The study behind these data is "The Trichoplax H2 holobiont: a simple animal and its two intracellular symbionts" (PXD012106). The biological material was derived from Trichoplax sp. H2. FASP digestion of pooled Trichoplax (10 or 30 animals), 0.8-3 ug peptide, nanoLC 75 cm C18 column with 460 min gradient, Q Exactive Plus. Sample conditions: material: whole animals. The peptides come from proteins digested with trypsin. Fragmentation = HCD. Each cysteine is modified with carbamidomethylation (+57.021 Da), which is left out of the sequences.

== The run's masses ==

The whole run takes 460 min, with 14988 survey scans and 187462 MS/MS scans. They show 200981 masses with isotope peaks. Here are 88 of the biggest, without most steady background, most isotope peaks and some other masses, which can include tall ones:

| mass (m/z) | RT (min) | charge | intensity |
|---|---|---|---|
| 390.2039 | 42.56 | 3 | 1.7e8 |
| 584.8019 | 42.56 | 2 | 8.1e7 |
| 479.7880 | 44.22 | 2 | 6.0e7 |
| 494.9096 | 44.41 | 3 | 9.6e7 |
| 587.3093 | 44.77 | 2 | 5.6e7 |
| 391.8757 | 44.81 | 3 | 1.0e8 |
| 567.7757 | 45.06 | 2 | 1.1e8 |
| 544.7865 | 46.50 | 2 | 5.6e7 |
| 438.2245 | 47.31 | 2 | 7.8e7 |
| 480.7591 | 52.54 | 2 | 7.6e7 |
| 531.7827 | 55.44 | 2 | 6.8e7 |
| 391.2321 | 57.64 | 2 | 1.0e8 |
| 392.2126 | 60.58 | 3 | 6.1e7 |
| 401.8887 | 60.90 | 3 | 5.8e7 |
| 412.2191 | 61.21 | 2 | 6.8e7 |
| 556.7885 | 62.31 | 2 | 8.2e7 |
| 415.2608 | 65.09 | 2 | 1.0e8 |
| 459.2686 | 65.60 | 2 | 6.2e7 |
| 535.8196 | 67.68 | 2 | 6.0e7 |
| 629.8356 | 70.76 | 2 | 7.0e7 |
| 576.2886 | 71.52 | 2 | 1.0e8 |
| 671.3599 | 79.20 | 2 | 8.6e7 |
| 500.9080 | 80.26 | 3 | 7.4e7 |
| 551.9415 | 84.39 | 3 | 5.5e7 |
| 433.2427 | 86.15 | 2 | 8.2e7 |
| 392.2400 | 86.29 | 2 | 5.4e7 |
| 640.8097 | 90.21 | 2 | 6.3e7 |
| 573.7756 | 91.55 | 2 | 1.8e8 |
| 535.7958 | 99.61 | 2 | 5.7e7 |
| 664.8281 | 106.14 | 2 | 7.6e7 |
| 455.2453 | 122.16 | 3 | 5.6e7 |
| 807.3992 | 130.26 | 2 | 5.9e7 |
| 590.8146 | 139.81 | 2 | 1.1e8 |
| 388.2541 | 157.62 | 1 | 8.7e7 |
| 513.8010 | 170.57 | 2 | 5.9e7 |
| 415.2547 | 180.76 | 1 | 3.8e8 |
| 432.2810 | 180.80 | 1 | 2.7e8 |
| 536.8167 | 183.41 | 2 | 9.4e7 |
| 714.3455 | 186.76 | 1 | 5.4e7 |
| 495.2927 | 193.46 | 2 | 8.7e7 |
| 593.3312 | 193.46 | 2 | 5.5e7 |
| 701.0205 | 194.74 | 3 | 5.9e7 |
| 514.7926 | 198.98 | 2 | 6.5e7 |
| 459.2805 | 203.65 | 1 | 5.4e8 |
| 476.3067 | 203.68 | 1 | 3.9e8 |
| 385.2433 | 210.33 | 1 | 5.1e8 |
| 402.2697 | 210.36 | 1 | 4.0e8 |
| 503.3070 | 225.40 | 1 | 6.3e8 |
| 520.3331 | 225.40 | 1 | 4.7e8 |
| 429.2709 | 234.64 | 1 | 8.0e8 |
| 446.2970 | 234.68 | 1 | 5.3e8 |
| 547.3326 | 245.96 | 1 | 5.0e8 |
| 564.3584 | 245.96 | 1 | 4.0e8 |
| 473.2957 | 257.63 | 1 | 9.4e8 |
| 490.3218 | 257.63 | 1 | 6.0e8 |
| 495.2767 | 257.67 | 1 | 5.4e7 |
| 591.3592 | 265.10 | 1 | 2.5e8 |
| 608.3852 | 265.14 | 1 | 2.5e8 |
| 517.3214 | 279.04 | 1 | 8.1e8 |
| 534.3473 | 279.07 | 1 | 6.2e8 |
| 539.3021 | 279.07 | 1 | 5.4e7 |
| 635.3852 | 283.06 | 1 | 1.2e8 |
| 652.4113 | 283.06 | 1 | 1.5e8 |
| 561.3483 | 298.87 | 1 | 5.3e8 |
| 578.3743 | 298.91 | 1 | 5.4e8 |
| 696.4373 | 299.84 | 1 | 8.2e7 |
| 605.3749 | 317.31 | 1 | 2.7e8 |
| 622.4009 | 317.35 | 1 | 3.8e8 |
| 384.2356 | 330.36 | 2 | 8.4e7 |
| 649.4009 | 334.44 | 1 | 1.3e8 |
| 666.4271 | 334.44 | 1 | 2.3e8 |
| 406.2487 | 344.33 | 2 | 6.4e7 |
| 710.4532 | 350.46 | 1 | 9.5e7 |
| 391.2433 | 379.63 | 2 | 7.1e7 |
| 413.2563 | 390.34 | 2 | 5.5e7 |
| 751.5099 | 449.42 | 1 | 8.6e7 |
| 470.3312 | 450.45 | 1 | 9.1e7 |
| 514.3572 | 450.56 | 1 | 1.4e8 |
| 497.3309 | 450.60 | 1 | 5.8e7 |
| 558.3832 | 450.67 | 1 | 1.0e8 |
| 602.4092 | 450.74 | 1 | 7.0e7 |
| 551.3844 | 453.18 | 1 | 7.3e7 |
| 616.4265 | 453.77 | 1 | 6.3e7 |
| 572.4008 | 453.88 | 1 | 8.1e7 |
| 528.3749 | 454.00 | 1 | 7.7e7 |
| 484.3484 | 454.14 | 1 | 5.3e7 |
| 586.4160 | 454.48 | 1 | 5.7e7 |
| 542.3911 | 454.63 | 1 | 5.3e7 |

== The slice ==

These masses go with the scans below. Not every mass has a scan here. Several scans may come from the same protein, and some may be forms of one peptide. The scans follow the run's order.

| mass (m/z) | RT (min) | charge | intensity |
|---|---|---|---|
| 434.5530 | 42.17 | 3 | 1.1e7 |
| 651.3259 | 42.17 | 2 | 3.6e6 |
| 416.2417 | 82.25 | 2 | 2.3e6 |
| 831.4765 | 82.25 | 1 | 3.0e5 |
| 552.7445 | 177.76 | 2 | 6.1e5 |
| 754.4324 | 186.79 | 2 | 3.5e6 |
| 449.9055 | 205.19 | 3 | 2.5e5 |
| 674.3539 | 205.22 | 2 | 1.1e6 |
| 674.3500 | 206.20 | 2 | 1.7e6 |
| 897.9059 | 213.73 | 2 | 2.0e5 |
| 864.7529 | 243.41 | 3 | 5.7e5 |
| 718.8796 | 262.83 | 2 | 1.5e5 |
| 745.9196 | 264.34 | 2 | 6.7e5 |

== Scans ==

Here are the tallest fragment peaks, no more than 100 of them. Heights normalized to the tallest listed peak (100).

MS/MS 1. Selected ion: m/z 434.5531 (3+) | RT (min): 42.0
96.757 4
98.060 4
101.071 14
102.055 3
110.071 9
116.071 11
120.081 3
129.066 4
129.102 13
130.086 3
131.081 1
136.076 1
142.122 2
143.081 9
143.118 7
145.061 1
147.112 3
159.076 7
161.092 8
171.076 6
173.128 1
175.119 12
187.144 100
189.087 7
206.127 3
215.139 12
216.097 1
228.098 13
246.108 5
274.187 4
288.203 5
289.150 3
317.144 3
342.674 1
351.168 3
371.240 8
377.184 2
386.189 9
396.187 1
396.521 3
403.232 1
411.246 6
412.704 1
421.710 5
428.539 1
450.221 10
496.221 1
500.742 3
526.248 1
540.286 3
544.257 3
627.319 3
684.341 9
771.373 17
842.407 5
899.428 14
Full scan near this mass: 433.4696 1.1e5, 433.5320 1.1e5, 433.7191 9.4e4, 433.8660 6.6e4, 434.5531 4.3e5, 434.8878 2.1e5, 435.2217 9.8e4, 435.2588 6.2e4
Peptide call: TLSTGASGSEHVR - 0.99
Source protein: Uncharacterized protein (TRIADDRAFT_58025, B3S2H3, Trichoplax adhaerens)
Fragment annotation: {"101.071": "int. GA-CO", "102.055": "imm. E", "110.071": "imm. H", "129.066": "int. GA", "131.081": "int. TG-CO", "145.061": "int. SG", "159.076": "int. TG", "161.092": "int. ST-CO", "171.076": "int. ST-H2O", "175.119": "y1+", "187.144": "a2+", "189.087": "int. ST", "206.127": "y3++", "215.139": "b2+", "216.097": "int. GAS", "228.098": "int. STG-H2O", "246.108": "int. STG", "274.187": "y2+", "317.144": "int. STGA", "342.674": "y6++", "377.184": "y7-H2O++", "386.189": "y7++", "411.246": "y3+", "412.704": "y8-H2O++", "421.710": "y8++", "450.221": "y9++", "500.742": "y10++", "540.286": "y4+", "544.257": "y11++", "627.319": "y5+", "684.341": "y6+", "771.373": "y7+", "842.407": "y8+", "899.428": "y9+"}

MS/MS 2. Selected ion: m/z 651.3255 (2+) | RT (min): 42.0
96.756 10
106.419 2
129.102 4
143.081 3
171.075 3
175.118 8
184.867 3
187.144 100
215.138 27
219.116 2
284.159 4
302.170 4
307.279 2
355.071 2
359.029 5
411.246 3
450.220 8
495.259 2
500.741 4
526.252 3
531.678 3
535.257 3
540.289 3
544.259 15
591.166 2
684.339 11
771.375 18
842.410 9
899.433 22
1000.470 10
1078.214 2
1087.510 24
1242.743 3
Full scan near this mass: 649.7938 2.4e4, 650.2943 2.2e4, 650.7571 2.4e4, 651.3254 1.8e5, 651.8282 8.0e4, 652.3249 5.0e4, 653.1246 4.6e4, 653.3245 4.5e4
The same neutral mass as scan 1, at another charge and at about the same time. Recurring here: scan 1's y4+, y6+, y7+, y8+, y9+, y9++, y10++ and y11++.
Peptide call: TLSTGASGSEHVR - 0.99
Source protein: Uncharacterized protein (TRIADDRAFT_58025, B3S2H3, Trichoplax adhaerens)
Fragment annotation: {"175.118": "y1+", "187.144": "a2+", "215.138": "b2+", "284.159": "b3-H2O+", "302.170": "b3+", "411.246": "y3+", "450.220": "y9++", "500.741": "y10++", "535.257": "y11-H2O++", "540.289": "y4+", "544.259": "y11++", "684.339": "y6+", "771.375": "y7+", "842.410": "y8+", "899.433": "y9+", "1000.470": "y10+", "1087.510": "y11+"}

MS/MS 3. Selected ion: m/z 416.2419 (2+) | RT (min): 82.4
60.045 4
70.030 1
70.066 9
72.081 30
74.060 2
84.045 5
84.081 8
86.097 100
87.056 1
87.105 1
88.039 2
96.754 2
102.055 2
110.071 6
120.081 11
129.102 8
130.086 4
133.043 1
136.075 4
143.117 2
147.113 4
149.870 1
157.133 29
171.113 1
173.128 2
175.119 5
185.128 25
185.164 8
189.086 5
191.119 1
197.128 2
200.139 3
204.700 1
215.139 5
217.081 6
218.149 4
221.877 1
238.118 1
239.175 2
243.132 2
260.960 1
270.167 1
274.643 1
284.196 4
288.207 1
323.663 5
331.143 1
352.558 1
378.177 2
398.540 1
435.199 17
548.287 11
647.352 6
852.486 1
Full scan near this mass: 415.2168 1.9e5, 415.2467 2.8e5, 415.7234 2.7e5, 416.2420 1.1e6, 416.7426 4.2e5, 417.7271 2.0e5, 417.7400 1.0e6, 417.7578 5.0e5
Peptide call: LAVIGCAK - 0.99
Source protein: Uncharacterized protein (TRIADDRAFT_58025, B3S2H3, Trichoplax adhaerens)
Fragment annotation: {"72.081": "imm. V", "84.081": "imm. K-NH3", "86.097": "imm. L/I", "129.102": "y1-H2O+", "130.086": "y1-NH3+", "133.043": "imm. C(cam)", "143.117": "int. AV-CO", "147.113": "y1+", "157.133": "a2+", "171.113": "int. AV", "185.128": "b2+", "200.139": "y2-H2O+", "218.149": "y2+", "274.643": "y5++", "284.196": "b3+", "331.143": "int. IGC", "378.177": "y3+", "435.199": "y4+", "548.287": "y5+", "647.352": "y6+"}

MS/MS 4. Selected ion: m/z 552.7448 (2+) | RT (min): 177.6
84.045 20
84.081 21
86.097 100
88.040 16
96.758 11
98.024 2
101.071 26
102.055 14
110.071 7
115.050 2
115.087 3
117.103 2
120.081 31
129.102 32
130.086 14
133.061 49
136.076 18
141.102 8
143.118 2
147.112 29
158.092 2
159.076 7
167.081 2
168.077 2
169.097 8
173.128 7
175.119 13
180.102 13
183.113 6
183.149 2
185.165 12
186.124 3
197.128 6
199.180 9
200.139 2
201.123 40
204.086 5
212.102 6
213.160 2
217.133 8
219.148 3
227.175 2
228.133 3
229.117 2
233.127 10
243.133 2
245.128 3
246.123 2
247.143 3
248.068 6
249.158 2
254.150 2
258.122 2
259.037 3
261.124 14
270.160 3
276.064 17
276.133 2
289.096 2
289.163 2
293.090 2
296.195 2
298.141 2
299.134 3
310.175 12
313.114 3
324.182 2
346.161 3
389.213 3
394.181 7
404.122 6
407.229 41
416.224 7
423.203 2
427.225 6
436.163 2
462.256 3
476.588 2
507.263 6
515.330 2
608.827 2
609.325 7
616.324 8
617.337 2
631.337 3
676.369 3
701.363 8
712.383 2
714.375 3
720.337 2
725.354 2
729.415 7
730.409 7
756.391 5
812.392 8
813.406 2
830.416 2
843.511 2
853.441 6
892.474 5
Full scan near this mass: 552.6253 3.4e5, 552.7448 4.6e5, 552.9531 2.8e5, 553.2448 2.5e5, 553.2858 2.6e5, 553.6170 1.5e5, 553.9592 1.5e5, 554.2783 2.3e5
Peptide call: DCQFFPYK - 0.95
Source protein: Cupin-like domain-containing protein (TRIADDRAFT_37563, B3RVH5, Trichoplax adhaerens)
Fragment annotation: {"84.045": "imm. Q-NH3", "84.081": "imm. K-NH3", "88.040": "a1+", "101.071": "imm. Q", "120.081": "imm. F", "129.102": "y1-H2O+", "130.086": "y1-NH3+", "136.076": "imm. Y", "147.112": "y1+", "248.068": "a2+", "276.064": "b2+", "310.175": "y2+", "404.122": "b3+", "407.229": "y3+", "423.203": "int. QFF", "436.163": "int. CQF", "701.363": "y5+", "812.392": "y6-NH3+"}

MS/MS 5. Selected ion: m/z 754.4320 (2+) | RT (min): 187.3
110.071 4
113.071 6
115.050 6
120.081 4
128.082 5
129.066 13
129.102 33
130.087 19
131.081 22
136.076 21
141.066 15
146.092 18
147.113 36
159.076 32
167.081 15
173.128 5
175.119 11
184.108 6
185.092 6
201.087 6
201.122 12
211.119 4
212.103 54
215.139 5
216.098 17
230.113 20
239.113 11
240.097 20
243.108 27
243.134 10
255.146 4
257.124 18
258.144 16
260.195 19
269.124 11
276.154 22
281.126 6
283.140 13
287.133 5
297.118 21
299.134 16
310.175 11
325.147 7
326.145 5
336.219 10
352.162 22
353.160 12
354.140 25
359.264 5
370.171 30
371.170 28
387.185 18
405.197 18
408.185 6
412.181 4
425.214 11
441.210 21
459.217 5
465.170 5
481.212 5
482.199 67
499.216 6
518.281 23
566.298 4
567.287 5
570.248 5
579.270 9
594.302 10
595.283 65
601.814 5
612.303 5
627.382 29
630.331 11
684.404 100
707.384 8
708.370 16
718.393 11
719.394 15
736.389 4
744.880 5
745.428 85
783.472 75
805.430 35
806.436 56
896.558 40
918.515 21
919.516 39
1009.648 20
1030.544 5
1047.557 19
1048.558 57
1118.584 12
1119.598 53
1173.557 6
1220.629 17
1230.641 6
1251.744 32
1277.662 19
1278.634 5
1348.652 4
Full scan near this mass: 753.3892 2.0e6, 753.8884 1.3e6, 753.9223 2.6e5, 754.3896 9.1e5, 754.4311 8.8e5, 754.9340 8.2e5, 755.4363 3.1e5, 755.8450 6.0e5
Peptide call: QQGGQLIVGPGNVLK - 0.99
Source protein: Uncharacterized protein (TRIADDRAFT_58025, B3S2H3, Trichoplax adhaerens)
Fragment annotation: {"115.050": "int. GG", "129.102": "y1-H2O+", "130.087": "y1-NH3+", "147.113": "y1+", "212.103": "int. GPG", "239.113": "b2-H2O+", "240.097": "b2-NH3+", "243.108": "int. QGG", "257.124": "b2+", "260.195": "y2+", "269.124": "int. PGN", "297.118": "b3-NH3+", "326.145": "int. GPGN", "353.160": "b4-H2O+", "354.140": "b4-NH3+", "359.264": "y3+", "371.170": "b4+", "481.212": "b5-H2O+", "482.199": "b5-NH3+", "594.302": "b6-H2O+", "595.283": "b6-NH3+", "612.303": "b6+", "627.382": "y6+", "684.404": "y7+", "707.384": "b7-H2O+", "708.370": "b7-NH3+", "745.428": "parent-H2O++", "783.472": "y8+", "896.558": "y9+", "1009.648": "y10+", "1230.641": "b13-H2O+", "1251.744": "y13+"}

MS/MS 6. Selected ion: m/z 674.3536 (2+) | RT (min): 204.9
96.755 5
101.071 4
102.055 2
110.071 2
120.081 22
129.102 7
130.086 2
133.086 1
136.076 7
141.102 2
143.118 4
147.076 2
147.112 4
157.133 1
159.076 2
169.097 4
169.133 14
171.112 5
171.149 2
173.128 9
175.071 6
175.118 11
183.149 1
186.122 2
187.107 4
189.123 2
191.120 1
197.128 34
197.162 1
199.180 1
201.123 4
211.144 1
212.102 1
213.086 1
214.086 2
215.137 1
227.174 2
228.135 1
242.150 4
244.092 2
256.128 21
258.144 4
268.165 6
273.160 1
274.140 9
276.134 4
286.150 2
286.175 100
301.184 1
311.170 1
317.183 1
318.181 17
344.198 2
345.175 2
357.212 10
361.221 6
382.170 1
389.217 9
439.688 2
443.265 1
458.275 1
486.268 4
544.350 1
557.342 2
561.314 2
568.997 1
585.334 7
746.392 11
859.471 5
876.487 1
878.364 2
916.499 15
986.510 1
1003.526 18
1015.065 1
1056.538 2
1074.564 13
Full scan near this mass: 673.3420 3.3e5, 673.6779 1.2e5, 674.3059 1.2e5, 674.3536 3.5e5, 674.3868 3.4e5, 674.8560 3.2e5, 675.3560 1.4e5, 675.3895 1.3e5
Peptide call: SSVASGLANSLWR - 0.99
Source protein: Uncharacterized protein (TRIADDRAFT_58025, B3S2H3, Trichoplax adhaerens)
Fragment annotation: {"147.076": "a2+", "175.071": "b2+", "175.118": "y1+", "242.150": "int. GLA", "256.128": "b3-H2O+", "258.144": "int. SVA", "274.140": "b3+", "317.183": "a4+", "345.175": "b4+", "561.314": "y4+", "746.392": "y6+", "859.471": "y7+", "916.499": "y8+", "986.510": "y9-NH3+", "1003.526": "y9+", "1074.564": "y10+"}

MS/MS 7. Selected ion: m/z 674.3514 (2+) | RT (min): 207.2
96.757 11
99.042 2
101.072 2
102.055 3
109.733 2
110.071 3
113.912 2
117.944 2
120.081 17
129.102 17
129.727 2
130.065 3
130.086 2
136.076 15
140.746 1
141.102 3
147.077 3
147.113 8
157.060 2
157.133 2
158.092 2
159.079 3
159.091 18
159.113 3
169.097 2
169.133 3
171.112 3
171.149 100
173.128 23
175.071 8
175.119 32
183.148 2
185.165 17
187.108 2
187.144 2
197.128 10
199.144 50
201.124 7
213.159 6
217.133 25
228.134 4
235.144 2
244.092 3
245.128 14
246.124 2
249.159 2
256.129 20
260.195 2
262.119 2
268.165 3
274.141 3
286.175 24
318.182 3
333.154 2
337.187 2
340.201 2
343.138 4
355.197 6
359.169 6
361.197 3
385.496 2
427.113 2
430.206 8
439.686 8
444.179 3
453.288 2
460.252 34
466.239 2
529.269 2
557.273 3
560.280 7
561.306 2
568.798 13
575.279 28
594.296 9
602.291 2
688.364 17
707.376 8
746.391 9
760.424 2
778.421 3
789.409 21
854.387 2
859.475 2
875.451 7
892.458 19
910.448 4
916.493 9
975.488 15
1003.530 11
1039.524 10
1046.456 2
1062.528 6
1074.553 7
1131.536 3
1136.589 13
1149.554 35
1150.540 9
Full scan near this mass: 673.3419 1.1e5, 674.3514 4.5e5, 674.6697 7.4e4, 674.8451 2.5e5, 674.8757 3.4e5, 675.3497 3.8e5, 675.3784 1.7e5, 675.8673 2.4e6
The same precursor as scan 6, but 2 min later. Shared peaks include scan 6's b3+, y1+, y4+, y6+, y7+, y8+, y9+ and y10+.
Peptide call: SSVASGLANSLWR - 0.99
Source protein: Uncharacterized protein (TRIADDRAFT_58025, B3S2H3, Trichoplax adhaerens)
Fragment annotation: {"147.077": "a2+", "157.060": "b2-H2O+", "158.092": "y1-NH3+", "159.091": "imm. W", "175.071": "b2+", "175.119": "y1+", "256.129": "b3-H2O+", "274.141": "b3+", "361.197": "y2+", "529.269": "y10-NH3++", "561.306": "y4+", "746.391": "y6+", "859.475": "y7+", "916.493": "y8+", "1003.530": "y9+", "1074.553": "y10+"}
Apparently also in the isolation window: VIPFNAIQAGYR (2+, m/z 674.88): b2+ 213.159, y4+ 466.239, y5+ 594.296, y6+ 707.376, y7+ 778.421, y8+ 892.458, y9+ 1039.524

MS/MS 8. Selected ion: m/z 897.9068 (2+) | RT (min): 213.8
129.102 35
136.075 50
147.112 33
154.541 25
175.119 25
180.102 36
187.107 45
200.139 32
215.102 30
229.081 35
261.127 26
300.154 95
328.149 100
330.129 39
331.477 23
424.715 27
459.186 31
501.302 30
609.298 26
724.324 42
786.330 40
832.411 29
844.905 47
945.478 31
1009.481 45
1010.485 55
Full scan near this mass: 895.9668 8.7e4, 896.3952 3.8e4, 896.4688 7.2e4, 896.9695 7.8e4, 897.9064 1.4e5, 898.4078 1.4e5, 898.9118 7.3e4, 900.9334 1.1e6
Peptide call: [Acetyl]-ADVDTNQIATDVM[Oxidation]SEK - 0.90
Source protein: Uncharacterized protein (TRIADDRAFT_58025, B3S2H3, Trichoplax adhaerens)
Fragment annotation: {"129.102": "y1-H2O+", "147.112": "y1+", "187.107": "int. DV-CO", "215.102": "int. DV", "229.081": "b2+", "300.154": "a3+", "328.149": "b3+", "330.129": "int. DVD", "459.186": "int. DTNQ", "609.298": "y5+", "724.324": "y6+", "786.330": "b7+", "1009.481": "y9+", "1010.485": "y9+ M+1"}

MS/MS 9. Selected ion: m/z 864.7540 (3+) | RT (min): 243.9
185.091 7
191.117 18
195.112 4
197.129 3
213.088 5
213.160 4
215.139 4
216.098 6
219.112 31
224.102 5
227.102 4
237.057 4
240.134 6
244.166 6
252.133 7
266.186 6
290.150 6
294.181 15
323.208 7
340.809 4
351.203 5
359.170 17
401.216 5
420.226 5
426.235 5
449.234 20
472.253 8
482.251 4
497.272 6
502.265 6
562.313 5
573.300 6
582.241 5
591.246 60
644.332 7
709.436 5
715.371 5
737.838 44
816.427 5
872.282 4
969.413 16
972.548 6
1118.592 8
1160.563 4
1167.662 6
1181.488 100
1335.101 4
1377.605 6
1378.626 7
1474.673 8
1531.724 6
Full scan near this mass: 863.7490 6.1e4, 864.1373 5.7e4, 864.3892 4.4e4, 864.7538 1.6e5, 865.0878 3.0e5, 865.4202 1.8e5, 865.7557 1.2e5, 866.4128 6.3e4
Peptide call: unidentified

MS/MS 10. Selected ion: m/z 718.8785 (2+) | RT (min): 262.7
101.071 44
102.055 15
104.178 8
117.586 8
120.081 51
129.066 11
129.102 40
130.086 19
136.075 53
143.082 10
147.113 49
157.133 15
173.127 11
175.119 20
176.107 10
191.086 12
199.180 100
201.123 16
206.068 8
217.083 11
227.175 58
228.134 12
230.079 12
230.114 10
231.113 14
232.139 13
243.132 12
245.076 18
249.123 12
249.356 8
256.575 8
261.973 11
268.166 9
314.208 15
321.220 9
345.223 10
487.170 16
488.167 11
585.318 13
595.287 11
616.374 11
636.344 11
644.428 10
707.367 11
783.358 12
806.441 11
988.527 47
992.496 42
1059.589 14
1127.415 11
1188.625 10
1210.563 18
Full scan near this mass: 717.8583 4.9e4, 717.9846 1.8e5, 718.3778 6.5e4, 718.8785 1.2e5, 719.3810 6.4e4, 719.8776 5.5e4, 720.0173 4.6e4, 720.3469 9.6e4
Peptide call: LLSMADVANVEFK - 0.99
Source protein: Uncharacterized protein (TRIADDRAFT_58025, B3S2H3, Trichoplax adhaerens)
Fragment annotation: {"102.055": "imm. E", "120.081": "imm. F", "129.102": "y1-H2O+", "130.086": "y1-NH3+", "147.113": "y1+", "199.180": "a2+", "227.175": "b2+", "314.208": "b3+", "636.344": "y5+", "707.367": "y6+", "806.441": "y7+", "992.496": "y9+", "1210.563": "y11+"}

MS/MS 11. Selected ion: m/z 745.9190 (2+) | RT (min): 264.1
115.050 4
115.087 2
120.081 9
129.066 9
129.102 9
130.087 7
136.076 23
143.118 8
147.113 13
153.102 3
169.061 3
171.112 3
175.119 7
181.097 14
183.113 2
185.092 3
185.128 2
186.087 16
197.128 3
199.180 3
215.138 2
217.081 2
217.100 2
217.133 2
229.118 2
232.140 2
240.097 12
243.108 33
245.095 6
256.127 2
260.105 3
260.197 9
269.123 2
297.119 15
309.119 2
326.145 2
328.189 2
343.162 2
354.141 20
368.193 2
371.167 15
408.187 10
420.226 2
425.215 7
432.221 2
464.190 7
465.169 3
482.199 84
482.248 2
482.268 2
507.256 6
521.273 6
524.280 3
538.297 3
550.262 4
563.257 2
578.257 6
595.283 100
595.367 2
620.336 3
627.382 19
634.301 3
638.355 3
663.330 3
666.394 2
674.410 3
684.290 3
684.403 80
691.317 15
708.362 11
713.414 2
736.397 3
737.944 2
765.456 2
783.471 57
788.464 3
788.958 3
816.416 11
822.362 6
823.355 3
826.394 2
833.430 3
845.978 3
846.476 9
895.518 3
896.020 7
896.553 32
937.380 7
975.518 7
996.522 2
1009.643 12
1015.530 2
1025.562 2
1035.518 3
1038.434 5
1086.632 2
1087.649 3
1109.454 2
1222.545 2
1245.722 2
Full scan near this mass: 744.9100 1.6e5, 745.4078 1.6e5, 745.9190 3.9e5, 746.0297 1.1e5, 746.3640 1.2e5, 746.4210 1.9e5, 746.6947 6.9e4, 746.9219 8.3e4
Relative to scan 5, the neutral mass is about 17.03 Da lighter. Recurring here: that scan's y1+, y2+, y6+, y7+, y8+, y9+ and y10+. Moved by the same mass: that scan's b2+ to 240.097, b4+ to 354.141, b6+ to 595.283.
Peptide call: [Gln->pyro-Glu]-QQGGQLIVGPGNVLK - 0.99
Source protein: Uncharacterized protein (TRIADDRAFT_58025, B3S2H3, Trichoplax adhaerens)
Fragment annotation: {"115.050": "int. GG", "129.102": "y1-H2O+", "130.087": "y1-NH3+", "147.113": "y1+", "186.087": "int. QG", "240.097": "b2+", "243.108": "int. QGG", "260.197": "y2+", "269.123": "a3+", "297.119": "b3+", "326.145": "a4+", "354.141": "b4+", "368.193": "int. PGNV", "371.167": "int. QGGQ", "464.190": "b5-H2O+", "465.169": "b5-NH3+", "482.199": "b5+", "578.257": "b6-NH3+", "595.283": "b6+", "627.382": "y6+", "684.403": "y7+", "708.362": "b7+", "783.471": "y8+", "896.553": "y9+", "1009.643": "y10+"}

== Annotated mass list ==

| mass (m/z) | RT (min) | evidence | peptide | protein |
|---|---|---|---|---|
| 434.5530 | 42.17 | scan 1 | TLSTGASGSEHVR | Uncharacterized protein (B3S2H3) |
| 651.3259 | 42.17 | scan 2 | TLSTGASGSEHVR | Uncharacterized protein (B3S2H3) |
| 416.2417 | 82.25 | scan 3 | LAVIGCAK | Uncharacterized protein (B3S2H3) |
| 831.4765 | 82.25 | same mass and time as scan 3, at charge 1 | LAVIGCAK | Uncharacterized protein (B3S2H3) |
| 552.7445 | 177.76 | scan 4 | DCQFFPYK | Cupin-like domain-containing protein (B3RVH5) |
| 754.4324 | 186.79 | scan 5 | QQGGQLIVGPGNVLK | Uncharacterized protein (B3S2H3) |
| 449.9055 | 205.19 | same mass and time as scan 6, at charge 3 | SSVASGLANSLWR | Uncharacterized protein (B3S2H3) |
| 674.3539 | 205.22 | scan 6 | SSVASGLANSLWR | Uncharacterized protein (B3S2H3) |
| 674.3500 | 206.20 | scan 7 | SSVASGLANSLWR | Uncharacterized protein (B3S2H3) |
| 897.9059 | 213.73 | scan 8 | [Acetyl]-ADVDTNQIATDVM[Oxidation]SEK | Uncharacterized protein (B3S2H3) |
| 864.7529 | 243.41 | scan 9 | unknown | - |
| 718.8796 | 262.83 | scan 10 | LLSMADVANVEFK | Uncharacterized protein (B3S2H3) |
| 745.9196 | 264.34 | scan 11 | [Gln->pyro-Glu]-QQGGQLIVGPGNVLK | Uncharacterized protein (B3S2H3) |

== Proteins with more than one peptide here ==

- Scans 1, 2, 3, 5, 6, 7, 8, 10 and 11: 6 peptides of Uncharacterized protein (TRIADDRAFT_58025, B3S2H3, Trichoplax adhaerens). These scans cover residues 2-17, 80-87, 121-146, 159-173 and 190-202 of its 204 residues.